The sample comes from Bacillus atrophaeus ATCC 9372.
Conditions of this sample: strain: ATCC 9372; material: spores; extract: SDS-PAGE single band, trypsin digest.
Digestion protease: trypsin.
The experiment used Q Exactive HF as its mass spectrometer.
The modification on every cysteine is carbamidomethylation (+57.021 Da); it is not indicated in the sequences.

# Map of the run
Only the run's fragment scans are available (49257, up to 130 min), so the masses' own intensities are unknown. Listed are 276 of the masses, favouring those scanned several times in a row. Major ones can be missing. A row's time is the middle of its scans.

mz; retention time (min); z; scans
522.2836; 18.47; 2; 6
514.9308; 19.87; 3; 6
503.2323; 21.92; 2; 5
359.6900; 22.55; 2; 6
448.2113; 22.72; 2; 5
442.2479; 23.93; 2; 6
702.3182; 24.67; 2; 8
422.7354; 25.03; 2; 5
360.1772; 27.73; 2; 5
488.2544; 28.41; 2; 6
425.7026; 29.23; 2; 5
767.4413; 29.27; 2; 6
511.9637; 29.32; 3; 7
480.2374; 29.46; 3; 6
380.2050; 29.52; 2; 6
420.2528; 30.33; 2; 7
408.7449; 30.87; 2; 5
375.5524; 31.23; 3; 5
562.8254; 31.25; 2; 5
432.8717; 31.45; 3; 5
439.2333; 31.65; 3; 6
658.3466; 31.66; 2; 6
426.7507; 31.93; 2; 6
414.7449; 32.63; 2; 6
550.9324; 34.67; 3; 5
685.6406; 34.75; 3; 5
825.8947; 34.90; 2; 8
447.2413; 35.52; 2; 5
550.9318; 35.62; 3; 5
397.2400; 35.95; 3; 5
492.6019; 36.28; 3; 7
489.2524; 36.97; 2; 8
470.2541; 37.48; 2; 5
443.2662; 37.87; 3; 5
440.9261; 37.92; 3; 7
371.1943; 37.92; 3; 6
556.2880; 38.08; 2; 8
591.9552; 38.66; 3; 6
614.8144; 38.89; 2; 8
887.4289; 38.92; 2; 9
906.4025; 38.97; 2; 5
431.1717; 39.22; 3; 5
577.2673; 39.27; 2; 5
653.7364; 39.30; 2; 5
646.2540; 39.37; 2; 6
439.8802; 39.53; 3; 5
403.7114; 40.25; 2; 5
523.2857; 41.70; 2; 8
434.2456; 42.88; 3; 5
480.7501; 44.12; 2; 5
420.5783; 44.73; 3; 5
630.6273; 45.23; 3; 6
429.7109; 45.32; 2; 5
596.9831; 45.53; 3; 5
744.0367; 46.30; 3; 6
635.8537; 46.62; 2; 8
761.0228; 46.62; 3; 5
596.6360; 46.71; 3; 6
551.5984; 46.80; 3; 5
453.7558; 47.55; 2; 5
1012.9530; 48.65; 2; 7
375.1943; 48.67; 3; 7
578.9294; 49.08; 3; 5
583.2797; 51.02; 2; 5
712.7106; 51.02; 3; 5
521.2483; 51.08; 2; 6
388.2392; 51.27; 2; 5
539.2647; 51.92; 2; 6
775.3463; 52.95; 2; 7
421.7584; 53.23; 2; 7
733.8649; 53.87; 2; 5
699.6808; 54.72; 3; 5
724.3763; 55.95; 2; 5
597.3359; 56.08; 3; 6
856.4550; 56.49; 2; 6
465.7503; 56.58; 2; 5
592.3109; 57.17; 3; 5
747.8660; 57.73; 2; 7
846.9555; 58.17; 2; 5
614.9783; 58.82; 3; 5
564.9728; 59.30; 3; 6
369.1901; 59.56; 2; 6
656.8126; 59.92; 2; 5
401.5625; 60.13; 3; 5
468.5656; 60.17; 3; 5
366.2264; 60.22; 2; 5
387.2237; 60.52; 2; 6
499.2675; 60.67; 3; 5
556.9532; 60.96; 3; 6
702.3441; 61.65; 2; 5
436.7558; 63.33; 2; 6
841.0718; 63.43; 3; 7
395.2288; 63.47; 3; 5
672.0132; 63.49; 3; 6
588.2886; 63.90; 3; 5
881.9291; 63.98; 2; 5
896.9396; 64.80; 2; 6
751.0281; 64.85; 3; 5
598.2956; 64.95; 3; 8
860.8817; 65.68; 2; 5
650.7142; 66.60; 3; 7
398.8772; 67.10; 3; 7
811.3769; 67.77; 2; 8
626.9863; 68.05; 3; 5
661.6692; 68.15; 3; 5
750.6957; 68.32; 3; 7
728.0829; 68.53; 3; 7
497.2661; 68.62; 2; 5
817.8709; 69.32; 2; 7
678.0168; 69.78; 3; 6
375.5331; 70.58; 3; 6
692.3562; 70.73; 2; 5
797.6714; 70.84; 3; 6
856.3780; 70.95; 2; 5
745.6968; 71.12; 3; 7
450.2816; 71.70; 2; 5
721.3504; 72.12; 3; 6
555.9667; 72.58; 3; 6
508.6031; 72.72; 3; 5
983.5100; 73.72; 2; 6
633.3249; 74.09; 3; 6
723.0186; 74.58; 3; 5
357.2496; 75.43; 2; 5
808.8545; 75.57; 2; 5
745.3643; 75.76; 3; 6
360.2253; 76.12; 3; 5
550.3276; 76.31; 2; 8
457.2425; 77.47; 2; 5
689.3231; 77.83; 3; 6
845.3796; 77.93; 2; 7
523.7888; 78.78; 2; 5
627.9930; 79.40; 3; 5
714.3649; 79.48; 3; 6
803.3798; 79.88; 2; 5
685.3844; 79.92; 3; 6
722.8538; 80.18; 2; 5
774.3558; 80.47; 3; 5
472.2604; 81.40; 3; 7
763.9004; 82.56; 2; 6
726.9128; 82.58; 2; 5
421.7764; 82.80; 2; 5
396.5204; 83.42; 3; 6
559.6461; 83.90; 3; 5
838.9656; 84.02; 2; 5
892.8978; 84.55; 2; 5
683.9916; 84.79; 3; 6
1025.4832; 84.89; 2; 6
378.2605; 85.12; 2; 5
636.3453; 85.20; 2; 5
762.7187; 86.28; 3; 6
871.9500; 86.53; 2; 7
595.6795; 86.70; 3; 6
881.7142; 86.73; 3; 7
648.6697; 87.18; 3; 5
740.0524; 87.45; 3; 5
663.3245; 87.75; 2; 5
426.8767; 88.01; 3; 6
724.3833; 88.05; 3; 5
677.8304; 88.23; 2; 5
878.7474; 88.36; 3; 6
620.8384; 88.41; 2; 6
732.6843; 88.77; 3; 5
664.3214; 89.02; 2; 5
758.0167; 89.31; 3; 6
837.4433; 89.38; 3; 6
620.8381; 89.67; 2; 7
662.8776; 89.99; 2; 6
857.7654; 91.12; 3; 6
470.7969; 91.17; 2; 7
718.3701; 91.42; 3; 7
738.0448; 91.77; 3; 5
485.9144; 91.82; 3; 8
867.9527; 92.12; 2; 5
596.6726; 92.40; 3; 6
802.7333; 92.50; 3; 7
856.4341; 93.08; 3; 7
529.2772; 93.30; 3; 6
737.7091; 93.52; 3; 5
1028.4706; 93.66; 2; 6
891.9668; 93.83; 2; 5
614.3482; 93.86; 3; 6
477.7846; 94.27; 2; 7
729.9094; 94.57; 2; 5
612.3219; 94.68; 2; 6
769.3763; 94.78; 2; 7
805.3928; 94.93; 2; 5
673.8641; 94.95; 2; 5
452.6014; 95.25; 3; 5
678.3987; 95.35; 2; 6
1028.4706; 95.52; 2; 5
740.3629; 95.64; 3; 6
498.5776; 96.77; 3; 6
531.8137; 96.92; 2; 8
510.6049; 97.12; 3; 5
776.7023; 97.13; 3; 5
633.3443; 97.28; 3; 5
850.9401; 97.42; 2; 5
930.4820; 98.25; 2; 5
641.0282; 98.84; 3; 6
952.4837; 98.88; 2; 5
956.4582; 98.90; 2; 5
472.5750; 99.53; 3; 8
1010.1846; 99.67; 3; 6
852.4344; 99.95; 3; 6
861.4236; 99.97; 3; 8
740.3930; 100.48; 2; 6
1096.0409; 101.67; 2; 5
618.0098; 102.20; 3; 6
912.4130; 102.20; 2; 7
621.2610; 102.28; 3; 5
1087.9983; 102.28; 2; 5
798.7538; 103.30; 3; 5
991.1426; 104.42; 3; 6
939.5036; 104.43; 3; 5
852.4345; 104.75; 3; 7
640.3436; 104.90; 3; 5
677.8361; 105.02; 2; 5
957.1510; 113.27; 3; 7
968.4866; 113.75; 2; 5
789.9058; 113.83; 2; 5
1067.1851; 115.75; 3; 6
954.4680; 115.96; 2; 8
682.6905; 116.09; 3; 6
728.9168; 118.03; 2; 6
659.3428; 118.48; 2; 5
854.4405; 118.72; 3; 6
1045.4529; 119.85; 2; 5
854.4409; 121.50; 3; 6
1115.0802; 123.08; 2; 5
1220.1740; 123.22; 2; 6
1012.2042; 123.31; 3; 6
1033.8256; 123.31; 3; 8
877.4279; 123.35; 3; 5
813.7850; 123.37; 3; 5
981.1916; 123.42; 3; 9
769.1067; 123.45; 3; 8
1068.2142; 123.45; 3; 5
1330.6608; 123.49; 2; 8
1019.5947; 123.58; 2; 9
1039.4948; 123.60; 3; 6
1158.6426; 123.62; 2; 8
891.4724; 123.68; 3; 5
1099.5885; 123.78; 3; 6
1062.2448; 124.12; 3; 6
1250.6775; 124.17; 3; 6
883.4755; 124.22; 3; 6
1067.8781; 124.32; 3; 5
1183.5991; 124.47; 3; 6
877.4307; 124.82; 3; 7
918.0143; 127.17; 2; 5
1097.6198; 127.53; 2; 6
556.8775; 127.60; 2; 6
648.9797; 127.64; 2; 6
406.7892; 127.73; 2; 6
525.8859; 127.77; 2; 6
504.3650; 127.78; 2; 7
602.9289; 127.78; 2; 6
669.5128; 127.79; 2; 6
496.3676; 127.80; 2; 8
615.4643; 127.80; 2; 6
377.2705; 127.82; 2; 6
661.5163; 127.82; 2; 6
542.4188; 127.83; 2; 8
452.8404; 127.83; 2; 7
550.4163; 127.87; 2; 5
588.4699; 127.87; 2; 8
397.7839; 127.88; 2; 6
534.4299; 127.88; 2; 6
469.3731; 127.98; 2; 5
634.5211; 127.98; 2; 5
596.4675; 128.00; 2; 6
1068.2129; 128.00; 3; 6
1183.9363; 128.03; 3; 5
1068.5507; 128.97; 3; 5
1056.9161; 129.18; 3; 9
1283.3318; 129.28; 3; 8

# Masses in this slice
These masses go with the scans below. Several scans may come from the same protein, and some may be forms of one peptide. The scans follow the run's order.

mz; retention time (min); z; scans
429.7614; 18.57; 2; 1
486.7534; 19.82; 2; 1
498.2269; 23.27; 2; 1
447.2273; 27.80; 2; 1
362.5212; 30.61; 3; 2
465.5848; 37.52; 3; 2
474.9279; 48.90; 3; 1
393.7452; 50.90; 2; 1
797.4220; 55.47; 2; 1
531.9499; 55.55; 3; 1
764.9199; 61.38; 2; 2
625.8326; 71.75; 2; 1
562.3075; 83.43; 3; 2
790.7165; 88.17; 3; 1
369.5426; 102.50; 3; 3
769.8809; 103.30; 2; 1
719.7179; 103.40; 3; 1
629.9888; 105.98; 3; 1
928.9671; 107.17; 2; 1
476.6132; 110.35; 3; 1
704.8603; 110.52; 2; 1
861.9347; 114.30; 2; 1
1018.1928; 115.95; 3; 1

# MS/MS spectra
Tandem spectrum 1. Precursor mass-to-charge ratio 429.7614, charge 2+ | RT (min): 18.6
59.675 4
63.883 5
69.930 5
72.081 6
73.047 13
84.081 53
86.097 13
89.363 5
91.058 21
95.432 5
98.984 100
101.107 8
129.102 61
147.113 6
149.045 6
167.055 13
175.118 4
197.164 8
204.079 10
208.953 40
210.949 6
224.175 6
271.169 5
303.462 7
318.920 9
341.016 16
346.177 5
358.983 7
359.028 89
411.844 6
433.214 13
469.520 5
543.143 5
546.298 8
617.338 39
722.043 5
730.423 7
Ranked matches:
1. KLAISGGGR: confident
What each peak is: y1 (175.118), y4 (346.177), y5 (433.214), y6 (546.298), y7 (617.338), y8 (730.423), b2-H2O (224.175), a1 (101.107), immonium K-NH3 (84.081), immonium L/I (86.097)

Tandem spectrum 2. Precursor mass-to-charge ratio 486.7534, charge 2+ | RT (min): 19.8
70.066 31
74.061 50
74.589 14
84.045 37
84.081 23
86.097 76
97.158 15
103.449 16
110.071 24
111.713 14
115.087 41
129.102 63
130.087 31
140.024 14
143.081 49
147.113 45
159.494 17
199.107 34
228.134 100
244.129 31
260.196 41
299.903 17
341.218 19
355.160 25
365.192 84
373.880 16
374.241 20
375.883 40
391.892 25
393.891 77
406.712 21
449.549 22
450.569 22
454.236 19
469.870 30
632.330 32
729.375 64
Ranked matches:
1. AATPEQVEK: confident
What each peak is: y1 (147.113), y5 (632.330), y6 (729.375), y6 2+ (365.192), b2 (143.081), b3 (244.129), y1-H2O (129.102), y1-NH3 (130.087), y7-H2O 2+ (406.712), a2 (115.087), PEQ internal (355.160), immonium P (70.066), immonium T (74.061), immonium E-H2O (84.045), immonium K-NH3 (84.081)

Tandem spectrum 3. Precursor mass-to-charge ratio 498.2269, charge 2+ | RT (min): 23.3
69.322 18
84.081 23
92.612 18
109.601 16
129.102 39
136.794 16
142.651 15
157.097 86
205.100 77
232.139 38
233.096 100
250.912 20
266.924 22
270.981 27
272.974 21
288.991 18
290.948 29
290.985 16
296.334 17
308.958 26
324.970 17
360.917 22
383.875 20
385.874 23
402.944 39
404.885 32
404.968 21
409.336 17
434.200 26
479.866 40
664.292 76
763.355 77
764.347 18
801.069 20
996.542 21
Ranked matches:
1. TMVTESDGR: confident
What each peak is: y2 (232.139), y4 (434.200), y6 (664.292), y7 (763.355), b2 (233.096), a2 (205.100)

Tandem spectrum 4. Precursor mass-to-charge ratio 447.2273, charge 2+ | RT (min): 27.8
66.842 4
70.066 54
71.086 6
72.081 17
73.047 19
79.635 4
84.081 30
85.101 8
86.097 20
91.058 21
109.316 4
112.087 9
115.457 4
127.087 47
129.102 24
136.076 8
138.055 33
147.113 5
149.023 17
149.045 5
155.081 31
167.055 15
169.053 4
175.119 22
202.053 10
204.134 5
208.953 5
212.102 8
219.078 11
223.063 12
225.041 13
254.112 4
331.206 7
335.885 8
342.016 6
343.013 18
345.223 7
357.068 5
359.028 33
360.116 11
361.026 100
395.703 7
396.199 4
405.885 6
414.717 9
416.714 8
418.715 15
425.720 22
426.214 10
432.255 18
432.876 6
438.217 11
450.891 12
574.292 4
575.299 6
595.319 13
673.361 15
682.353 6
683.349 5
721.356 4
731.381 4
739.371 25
Ranked matches:
1. GPGSYTGVR: confident
What each peak is: y1 (175.119), y3 (331.206), y4 (432.255), y5 (595.319), y6 (682.353), y7 (739.371), y8 2+ (418.715), b2 (155.081), b3 (212.102), y7-H2O (721.356), a2 (127.087), prec-H2O 2+ (438.217), immonium P (70.066), immonium V (72.081), immonium R-NH3 (112.087), immonium Y (136.076)

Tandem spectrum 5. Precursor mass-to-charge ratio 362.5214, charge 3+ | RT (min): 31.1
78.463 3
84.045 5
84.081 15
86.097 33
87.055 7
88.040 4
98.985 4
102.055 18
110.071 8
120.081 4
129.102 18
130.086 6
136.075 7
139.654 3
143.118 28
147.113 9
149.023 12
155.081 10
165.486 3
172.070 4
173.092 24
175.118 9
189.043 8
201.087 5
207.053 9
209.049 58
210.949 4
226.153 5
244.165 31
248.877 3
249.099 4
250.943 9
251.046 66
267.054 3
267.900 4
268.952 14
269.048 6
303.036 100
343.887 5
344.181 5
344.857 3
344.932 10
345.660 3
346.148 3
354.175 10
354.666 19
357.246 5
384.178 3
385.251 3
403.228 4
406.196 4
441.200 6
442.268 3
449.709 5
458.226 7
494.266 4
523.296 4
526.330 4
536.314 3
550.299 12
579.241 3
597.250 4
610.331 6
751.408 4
Ranked matches:
1. GINNHFVER: confident
What each peak is: y1 (175.118), y3 (403.228), y4 (550.299), y5 2+ (344.181), y7 2+ (458.226), y7-NH3 2+ (449.709), a2 (143.118), immonium E-H2O (84.045), immonium L/I (86.097), immonium N (87.055), immonium E (102.055), immonium H (110.071), immonium F (120.081)

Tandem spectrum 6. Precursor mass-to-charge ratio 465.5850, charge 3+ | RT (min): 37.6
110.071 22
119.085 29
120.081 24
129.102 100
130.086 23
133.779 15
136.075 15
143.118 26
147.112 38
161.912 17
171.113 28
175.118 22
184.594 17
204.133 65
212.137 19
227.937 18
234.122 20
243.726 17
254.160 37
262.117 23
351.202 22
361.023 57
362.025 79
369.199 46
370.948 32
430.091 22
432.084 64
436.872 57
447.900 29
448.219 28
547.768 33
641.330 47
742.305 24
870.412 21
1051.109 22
Ranked matches:
1. LGIQLKEEDHGR: confident
What each peak is: y1 (175.118), y3 (369.199), y6 (742.305), y7 (870.412), y11 2+ (641.330), b2 (171.113), y9-NH3 2+ (547.768), a2 (143.118), immonium H (110.071)

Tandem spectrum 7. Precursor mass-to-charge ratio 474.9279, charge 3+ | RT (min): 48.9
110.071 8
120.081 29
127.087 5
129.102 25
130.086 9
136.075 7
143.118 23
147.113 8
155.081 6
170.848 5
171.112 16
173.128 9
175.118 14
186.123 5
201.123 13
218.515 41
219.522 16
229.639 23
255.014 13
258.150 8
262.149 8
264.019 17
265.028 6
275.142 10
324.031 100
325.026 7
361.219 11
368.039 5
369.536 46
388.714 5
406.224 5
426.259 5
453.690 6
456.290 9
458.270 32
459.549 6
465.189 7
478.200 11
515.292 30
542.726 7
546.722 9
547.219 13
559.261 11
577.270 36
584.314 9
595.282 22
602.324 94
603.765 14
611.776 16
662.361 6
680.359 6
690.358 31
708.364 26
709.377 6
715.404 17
Ranked matches:
1. EAGHTVIISGPVSR: confident
What each peak is: y1 (175.118), y2 (262.149), y3 (361.219), y4 (458.270), y4 2+ (229.639), y5 (515.292), y5 2+ (258.150), y6 (602.324), y7 (715.404), b6 (595.282), b7 (708.364), y6-H2O (584.314), b5-H2O (478.200), b6-H2O (577.270), b7-H2O (690.358), GP-CO internal (127.087), GP internal (155.081), TV-CO internal (173.128), TV internal (201.123), immonium H (110.071)

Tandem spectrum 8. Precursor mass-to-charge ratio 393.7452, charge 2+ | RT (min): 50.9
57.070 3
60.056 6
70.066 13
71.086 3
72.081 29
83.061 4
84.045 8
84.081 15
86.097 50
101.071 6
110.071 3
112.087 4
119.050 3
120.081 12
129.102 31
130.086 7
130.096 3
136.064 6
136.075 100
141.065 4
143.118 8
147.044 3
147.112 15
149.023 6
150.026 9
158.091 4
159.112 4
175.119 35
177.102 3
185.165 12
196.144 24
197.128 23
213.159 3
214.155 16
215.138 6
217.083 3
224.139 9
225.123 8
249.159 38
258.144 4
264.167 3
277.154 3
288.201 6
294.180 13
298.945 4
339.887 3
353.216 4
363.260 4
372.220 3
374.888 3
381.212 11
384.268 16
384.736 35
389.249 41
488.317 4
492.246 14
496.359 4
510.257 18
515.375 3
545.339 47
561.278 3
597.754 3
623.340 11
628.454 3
Ranked matches:
1. QLGVTIR: confident
What each peak is: y1 (175.119), y2 (288.201), y3 (389.249), y4 (488.317), y5 (545.339), y1-NH3 (158.091), y3-NH3 (372.220), y5-H2O 2+ (264.167), b2-H2O (224.139), b2-NH3 (225.123), b4-NH3 (381.212), a1 (101.071), a2 (214.155), prec-H2O 2+ (384.736), GVT internal (258.144), immonium V (72.081), immonium Q-NH3 (84.045), immonium L/I (86.097), immonium R-NH3 (112.087)

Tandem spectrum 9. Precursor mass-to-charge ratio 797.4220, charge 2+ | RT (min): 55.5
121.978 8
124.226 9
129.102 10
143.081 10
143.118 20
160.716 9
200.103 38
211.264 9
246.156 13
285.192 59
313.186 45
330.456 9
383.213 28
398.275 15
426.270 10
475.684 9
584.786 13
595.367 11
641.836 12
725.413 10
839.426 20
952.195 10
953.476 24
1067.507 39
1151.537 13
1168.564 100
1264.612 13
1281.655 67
Ranked matches:
1. AAGIITNNDEVIHAR: confident
What each peak is: y2 (246.156), y3 (383.213), y5 (595.367), y7 (839.426), y8 (953.476), y9 (1067.507), y10 (1168.564), y10 2+ (584.786), y11 (1281.655), b2 (143.081), b3 (200.103), b4 (313.186), b5 (426.270), y10-NH3 (1151.537), y11-NH3 (1264.612), a4 (285.192), a5 (398.275)

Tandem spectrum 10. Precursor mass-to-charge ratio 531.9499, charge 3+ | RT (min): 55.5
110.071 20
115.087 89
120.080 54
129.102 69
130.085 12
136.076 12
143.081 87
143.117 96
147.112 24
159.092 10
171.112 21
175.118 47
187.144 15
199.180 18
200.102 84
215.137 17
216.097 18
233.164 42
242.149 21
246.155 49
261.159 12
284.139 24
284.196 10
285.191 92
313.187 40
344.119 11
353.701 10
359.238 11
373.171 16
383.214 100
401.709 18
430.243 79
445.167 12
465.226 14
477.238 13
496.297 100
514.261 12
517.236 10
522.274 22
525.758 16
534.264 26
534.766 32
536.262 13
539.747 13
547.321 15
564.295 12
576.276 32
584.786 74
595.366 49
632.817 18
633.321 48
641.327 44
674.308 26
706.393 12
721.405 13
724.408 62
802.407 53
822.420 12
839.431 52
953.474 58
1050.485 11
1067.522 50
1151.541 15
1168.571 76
The same neutral mass as scan 9, at another charge and at about the same time. Recurring here: that scan's y2, y3, y5, y7, y8, y9, y10 and y10 2+.
Ranked matches:
1. AAGIITNNDEVIHAR: confident
What each peak is: y1 (175.118), y2 (246.155), y3 (383.214), y4 (496.297), y5 (595.366), y6 (724.408), y7 (839.431), y8 (953.474), y8 2+ (477.238), y9 (1067.522), y9 2+ (534.264), y10 (1168.571), y10 2+ (584.786), y11 2+ (641.327), b2 (143.081), b3 (200.102), b4 (313.187), y6-H2O (706.393), y6-H2O 2+ (353.701), y9-NH3 (1050.485), y10-NH3 (1151.541), y10-NH3 2+ (576.276), y11-NH3 2+ (632.817), a2 (115.087), a4 (285.191), GI-CO internal (143.117), GI internal (171.112), IT-CO internal (187.144), IT internal (215.137), TN internal (216.097), AGI internal (242.149), GII internal (284.196), NND internal (344.119), TNND internal (445.167), immonium H (110.071), y9 2+ 13C (534.766)

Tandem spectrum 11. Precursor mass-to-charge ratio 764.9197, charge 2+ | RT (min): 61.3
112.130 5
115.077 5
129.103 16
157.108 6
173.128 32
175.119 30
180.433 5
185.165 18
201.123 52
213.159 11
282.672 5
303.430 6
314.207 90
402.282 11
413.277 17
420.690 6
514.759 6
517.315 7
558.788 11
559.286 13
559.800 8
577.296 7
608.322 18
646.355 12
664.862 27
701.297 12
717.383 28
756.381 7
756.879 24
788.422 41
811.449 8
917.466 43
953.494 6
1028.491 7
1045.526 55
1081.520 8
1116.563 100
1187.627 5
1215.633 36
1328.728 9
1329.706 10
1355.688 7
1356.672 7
Ranked matches:
1. SILVAQEAAEDVKR: confident
What each peak is: y1 (175.119), y3 (402.282), y4 (517.315), y5 (646.355), y6 (717.383), y7 (788.422), y8 (917.466), y9 (1045.526), y10 (1116.563), y10 2+ (558.788), y11 (1215.633), y11 2+ (608.322), y12 (1328.728), y12 2+ (664.862), b2 (201.123), b3 (314.207), b4 (413.277), y1-H2O (157.108), y9-NH3 (1028.491), y9-NH3 2+ (514.759), a2 (173.128), LV-CO internal (185.165), LV internal (213.159), y10 2+ 13C (559.286)

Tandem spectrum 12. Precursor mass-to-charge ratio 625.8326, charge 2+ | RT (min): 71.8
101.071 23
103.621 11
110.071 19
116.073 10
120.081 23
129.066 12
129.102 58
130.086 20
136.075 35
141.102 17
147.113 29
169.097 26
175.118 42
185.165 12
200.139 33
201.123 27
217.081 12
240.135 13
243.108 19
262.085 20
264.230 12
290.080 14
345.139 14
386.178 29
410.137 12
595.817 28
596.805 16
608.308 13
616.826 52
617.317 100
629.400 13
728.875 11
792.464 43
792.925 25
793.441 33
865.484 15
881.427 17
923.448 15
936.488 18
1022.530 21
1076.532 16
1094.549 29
Ranked matches: unidentified

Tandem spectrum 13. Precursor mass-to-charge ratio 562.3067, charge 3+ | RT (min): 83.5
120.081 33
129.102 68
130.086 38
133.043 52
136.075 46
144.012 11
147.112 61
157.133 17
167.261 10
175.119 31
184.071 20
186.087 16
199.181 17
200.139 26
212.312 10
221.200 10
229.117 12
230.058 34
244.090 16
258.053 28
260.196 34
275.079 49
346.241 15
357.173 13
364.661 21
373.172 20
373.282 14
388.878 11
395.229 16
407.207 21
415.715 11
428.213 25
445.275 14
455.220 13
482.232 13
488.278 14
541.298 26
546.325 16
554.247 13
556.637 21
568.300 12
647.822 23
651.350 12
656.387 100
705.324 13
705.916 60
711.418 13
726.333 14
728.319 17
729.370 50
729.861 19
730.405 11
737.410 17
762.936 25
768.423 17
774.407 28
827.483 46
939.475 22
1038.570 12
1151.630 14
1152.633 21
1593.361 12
Ranked matches:
1. CNVTNRLPVEELIK: confident
What each peak is: y1 (147.112), y2 (260.196), y3 (373.282), y7 (827.483), y11 2+ (656.387), y12 2+ (705.916), y13 2+ (762.936), b2 (275.079), b6 2+ (373.172), y1-H2O (129.102), y1-NH3 (130.086), b2-NH3 (258.053), b6-NH3 2+ (364.661), a1 (133.043), VE internal (229.117)
Looks chimeric with: LANEILDAANNTGAAVK, charge 3, m/z 562.30; its peaks: b4 (428.213), y5 (445.275), b5 (541.298), y6 (546.325), y8 (774.407)

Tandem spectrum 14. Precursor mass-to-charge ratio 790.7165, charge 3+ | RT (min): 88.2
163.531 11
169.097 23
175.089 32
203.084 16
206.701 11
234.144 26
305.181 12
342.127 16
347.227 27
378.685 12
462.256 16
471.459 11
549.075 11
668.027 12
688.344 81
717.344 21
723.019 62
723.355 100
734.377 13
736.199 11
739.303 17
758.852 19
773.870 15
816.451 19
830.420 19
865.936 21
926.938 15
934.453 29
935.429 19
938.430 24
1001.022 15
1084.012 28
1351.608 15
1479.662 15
Ranked matches:
1. AMPAMHALLNDCDLKPEDISK selected as M+1: confident
What each peak is: y2 (234.144), y3 (347.227), y4 (462.256), y6 (688.344), y7 (816.451), y12 2+ (717.344), y13 2+ (773.870), y14 2+ (830.420), y15 2+ (865.936), y16 2+ (934.453), y19 2+ (1084.012), y19 3+ (723.019), b2 (203.084), a2 (175.089), PA internal (169.097), PED internal (342.127), y19 3+ 13C (723.355)

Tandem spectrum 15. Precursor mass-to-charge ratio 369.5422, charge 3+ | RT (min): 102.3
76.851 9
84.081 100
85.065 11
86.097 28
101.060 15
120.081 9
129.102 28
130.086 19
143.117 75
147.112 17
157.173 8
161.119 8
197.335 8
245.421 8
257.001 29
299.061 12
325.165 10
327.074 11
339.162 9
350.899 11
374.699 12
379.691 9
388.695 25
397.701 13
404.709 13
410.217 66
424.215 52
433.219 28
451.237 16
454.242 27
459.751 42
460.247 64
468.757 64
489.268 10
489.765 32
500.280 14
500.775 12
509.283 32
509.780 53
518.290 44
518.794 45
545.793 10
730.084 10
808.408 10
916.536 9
Ranked matches: no confident match

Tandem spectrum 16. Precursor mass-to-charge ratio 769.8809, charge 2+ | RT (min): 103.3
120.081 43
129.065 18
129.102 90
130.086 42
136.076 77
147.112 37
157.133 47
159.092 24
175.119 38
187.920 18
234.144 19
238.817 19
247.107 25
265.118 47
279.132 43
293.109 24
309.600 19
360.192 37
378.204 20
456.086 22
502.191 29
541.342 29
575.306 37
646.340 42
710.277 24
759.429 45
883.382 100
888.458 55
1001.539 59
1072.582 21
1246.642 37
Ranked matches:
1. EYSSALEIAGELEK: confident
What each peak is: y1 (147.112), y5 (575.306), y6 (646.340), y7 (759.429), y8 (888.458), y9 (1001.539), y10 (1072.582), y12 (1246.642), b2 (293.109), y1-H2O (129.102), y1-NH3 (130.086), a2 (265.118), AG internal (129.065), immonium Y (136.076)

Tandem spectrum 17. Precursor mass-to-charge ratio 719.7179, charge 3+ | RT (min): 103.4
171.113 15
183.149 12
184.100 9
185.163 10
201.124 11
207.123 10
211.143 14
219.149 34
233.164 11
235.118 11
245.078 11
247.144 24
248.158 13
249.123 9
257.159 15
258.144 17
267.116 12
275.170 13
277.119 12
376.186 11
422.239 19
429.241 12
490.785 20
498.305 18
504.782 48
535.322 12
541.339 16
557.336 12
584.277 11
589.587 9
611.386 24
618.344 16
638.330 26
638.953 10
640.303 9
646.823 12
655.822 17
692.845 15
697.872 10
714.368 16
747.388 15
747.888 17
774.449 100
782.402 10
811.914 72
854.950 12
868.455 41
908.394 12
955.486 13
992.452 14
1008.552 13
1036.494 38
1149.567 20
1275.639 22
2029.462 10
Ranked matches:
1. LRIDLYPHINEEELFQK: confident
What each peak is: y2 (275.170), y3 (422.239), y4 (535.322), y8 (1036.494), y9 (1149.567), b4 (498.305), b5 (611.386), b6 (774.449), b8 (1008.552), b8 2+ (504.782), b10 2+ (618.344), b12 2+ (747.388), b13 2+ (811.914), b14 2+ (868.455), y2-H2O (257.159), y2-NH3 (258.144), PH-CO internal (207.123), PH internal (235.118), b12 2+ 13C (747.888)

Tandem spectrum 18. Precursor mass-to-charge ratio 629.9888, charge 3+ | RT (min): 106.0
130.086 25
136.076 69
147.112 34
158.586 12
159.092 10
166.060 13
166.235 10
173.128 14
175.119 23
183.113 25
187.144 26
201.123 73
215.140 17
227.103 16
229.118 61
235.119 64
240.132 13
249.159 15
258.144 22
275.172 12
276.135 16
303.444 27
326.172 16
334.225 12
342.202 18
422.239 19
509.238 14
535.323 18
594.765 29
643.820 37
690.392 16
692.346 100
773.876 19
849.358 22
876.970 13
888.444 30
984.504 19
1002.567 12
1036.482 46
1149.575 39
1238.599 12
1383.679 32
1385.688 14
Relative to scan 17, this peptide measures about 269.19 Da lighter. The peaks in common include that scan's y2, y3, y4, y8 and y9. Shifted by that mass: that scan's b4 to 229.118 (b2 here), b5 to 342.202 (b3 here).
Ranked matches:
1. IDLYPHINEEELFQK: confident
What each peak is: y1 (147.112), y2 (275.172), y3 (422.239), y4 (535.323), y8 (1036.482), y9 (1149.575), y10 2+ (643.820), y11 (1383.679), y11 2+ (692.346), y12 2+ (773.876), b2 (229.118), b3 (342.202), y1-NH3 (130.086), y2-NH3 (258.144), a2 (201.123), PH internal (235.119), FQ internal (276.135), immonium Y (136.076)

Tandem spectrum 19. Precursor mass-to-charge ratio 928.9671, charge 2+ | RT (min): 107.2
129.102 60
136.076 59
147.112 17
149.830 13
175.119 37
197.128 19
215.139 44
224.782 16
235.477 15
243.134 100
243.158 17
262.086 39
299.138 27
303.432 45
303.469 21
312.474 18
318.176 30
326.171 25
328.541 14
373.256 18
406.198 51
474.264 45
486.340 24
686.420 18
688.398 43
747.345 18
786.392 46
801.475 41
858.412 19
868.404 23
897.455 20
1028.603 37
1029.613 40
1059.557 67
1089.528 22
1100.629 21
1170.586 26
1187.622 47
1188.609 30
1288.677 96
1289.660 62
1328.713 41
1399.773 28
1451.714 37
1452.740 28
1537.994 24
Ranked matches:
1. LEYYTQEELSDIVVR: confident
What each peak is: y1 (175.119), y3 (373.256), y4 (486.340), y6 (688.398), y7 (801.475), y9 (1059.557), y10 (1187.622), y11 (1288.677), b2 (243.134), b3 (406.198), a2 (215.139), immonium Y (136.076)

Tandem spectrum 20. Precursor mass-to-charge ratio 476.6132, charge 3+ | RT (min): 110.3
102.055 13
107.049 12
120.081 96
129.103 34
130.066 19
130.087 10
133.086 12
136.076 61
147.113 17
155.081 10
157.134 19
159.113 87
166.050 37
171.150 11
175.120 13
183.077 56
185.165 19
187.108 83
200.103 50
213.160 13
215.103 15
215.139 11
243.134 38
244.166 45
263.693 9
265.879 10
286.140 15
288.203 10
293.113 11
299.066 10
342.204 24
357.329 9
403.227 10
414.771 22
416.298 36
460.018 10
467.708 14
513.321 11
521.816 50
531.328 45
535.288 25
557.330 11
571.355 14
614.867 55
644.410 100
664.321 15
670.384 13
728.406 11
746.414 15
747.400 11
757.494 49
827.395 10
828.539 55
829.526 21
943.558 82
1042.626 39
Ranked matches:
1. AQSVVDALLDRLK: confident
What each peak is: y1 (147.113), y3 (416.298), y4 (531.328), y5 (644.410), y6 (757.494), y7 (828.539), y7 2+ (414.771), y8 (943.558), y9 (1042.626), y9 2+ (521.816), y10 2+ (571.355), y11 2+ (614.867), b2 (200.103), y1-H2O (129.103), y1-NH3 (130.087), y4-H2O (513.321), y12-NH3 2+ (670.384), b2-NH3 (183.077), SV-CO internal (159.113), SV internal (187.108), VD internal (215.103), VDA internal (286.140), LLD internal (342.204)

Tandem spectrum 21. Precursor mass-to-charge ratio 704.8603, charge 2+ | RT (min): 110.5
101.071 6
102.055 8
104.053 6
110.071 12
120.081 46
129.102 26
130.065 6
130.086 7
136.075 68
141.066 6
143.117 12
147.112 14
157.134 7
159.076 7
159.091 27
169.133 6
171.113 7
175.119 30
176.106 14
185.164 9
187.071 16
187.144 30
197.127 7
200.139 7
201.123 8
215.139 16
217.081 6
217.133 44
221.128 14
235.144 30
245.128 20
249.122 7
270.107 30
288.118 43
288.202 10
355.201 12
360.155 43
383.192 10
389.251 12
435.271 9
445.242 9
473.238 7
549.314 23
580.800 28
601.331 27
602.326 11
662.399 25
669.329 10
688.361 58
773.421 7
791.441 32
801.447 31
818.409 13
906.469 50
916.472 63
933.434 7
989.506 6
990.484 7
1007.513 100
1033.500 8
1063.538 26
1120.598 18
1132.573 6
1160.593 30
Ranked matches:
1. FTPFDISPDTLR: confident
What each peak is: y1 (175.119), y2 (288.202), y3 (389.251), y5 (601.331), y6 (688.361), y7 (801.447), y8 (916.472), y9 (1063.538), y10 (1160.593), y10 2+ (580.800), b2 (249.122), a2 (221.128), PFD internal (360.155), PFDI internal (473.238), immonium F (120.081)
Looks chimeric with: ADTLTDEINFLR, charge 2, m/z 704.36; its peaks: b2 (187.071), b3 (288.118), y3 (435.271), y4 (549.314), y5 (662.399), y6 (791.441), y7 (906.469), y8 (1007.513), y9 (1120.598)

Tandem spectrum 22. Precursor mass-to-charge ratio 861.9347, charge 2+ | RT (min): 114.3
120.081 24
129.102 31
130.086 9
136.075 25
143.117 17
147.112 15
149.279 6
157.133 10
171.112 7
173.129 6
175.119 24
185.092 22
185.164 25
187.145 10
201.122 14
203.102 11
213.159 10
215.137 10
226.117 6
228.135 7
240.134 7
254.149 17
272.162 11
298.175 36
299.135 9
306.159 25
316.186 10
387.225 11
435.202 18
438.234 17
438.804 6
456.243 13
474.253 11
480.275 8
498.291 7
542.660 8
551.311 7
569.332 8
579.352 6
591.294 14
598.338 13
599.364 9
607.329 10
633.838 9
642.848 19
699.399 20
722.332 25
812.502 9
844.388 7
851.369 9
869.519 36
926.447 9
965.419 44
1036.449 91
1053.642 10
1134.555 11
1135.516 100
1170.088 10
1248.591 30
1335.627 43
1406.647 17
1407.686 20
Ranked matches:
1. TTLASIVANEMGVEMR selected as M+1: confident
What each peak is: y1 (175.119), y2 (306.159), y3 (435.202), y5 (591.294), y6 (722.332), y7 (851.369), y8 (965.419), y9 (1036.449), y10 (1135.516), y11 (1248.591), y12 (1335.627), b2 (203.102), b3 (316.186), b4 (387.225), b5 (474.253), b2-H2O (185.092), b3-H2O (298.175), b5-H2O (456.243), b6-H2O (569.332), VA-CO internal (143.117), VA internal (171.112), SI-CO internal (173.129), IV-CO internal (185.164), TL-CO internal (187.145), SI internal (201.122), IV internal (213.159), TL internal (215.137), LAS-H2O internal (254.149), LAS internal (272.162)

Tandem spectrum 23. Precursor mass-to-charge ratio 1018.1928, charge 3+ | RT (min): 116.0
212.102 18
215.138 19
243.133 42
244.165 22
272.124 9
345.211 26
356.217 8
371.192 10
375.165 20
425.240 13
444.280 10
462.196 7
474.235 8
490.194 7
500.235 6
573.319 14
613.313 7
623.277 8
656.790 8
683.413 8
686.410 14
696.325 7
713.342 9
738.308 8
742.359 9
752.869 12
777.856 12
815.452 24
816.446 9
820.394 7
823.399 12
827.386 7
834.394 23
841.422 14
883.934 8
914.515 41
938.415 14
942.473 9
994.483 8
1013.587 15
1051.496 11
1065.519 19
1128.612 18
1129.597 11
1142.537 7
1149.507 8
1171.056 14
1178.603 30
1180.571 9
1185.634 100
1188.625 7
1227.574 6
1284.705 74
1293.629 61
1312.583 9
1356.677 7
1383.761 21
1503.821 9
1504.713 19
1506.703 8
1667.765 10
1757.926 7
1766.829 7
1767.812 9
Ranked matches: unassigned
Part of the spectrum fits: LEISIDDAHAIDPNYVVGDVVEIEVTPK, charge 3, m/z 1017.53; its peaks: b2 (243.133), y2 (244.165), y3 (345.211), b3 (356.217), y4 (444.280), y6 (686.410), y7 (815.452), y8 (914.515), b9 (994.483), y9 (1013.587), b10 (1065.519), y10 (1128.612), b11 (1178.603), y11 (1185.634), y12 (1284.705), b12 (1293.629), y16 (1757.926)

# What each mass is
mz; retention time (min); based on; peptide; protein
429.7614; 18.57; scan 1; KLAISGGGR; NAD(FAD) dehydrogenase (A0ABM5M085)
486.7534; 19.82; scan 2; AATPEQVEK; purC
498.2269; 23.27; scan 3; TMVTESDGR; Nucleoside triphosphate/diphosphate phosphatase (A0ABN3ZB24)
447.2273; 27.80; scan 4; GPGSYTGVR; Chaperone or protease (A0ABM5LTH1)
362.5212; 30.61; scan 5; GINNHFVER; purC
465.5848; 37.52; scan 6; LGIQLKEEDHGR; NAD(FAD) dehydrogenase (A0ABM5M085)
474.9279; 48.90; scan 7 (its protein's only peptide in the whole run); EAGHTVIISGPVSR; Spore protein (A0ABM5LWM6) (rests on one peptide)
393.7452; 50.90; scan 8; QLGVTIR; NAD(FAD) dehydrogenase (A0ABM5M085)
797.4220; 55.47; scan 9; AAGIITNNDEVIHAR; NAD(FAD) dehydrogenase (A0ABM5M085)
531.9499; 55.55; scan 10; AAGIITNNDEVIHAR; NAD(FAD) dehydrogenase (A0ABM5M085)
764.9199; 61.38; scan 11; SILVAQEAAEDVKR; Cell-division initiation protein (A0ABN3Z7L6)
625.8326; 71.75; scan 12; unknown; -
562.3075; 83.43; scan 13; CNVTNRLPVEELIK; NAD(FAD) dehydrogenase (A0ABM5M085)
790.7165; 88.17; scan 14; AMPAMHALLNDCDLKPEDISK selected as M+1; Chaperone or protease (A0ABM5LTH1)
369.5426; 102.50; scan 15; unknown; -
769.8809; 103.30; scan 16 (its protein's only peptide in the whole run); EYSSALEIAGELEK; Transcriptional regulator MtlR (A0ABM5M4C4) (rests on one peptide)
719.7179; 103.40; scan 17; LRIDLYPHINEEELFQK; NAD(FAD) dehydrogenase (A0ABM5M085)
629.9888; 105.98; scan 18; IDLYPHINEEELFQK; NAD(FAD) dehydrogenase (A0ABM5M085)
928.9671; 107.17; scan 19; LEYYTQEELSDIVVR; ruvB
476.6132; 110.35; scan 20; AQSVVDALLDRLK; NAD(FAD) dehydrogenase (A0ABM5M085)
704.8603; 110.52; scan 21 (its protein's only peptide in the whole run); FTPFDISPDTLR; Spore coat associated protein (A0ABN3Z9Z0) (rests on one peptide)
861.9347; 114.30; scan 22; TTLASIVANEMGVEMR selected as M+1; ruvB
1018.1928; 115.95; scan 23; unknown; -

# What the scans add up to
- Scans 1, 6, 8, 9, 10, 13, 17, 18 and 20: 8 peptides of NAD(FAD) dehydrogenase (BATR1942_12820, A0ABM5M085). These scans cover residues 41-63, 91-102, 110-129, 144-158 and 269-285 of its 422 residues.
- Scans 2 and 5: 2 peptides of Phosphoribosylaminoimidazole-succinocarboxamide synthase (purC, A0ABM5LTP0). These scans cover residues 67-75 and 144-152 of its 238 residues.
- Scans 4 and 14: 2 peptides of Chaperone or protease (BATR1942_00480, A0ABM5LTH1). These scans cover residues 39-59 and 65-73 of its 229 residues.
- Scans 19 and 22: 2 peptides of Holliday junction branch migration complex subunit RuvB (ruvB, A0ABM5LZR4). These scans cover residues 67-82 and 179-193 of its 334 residues.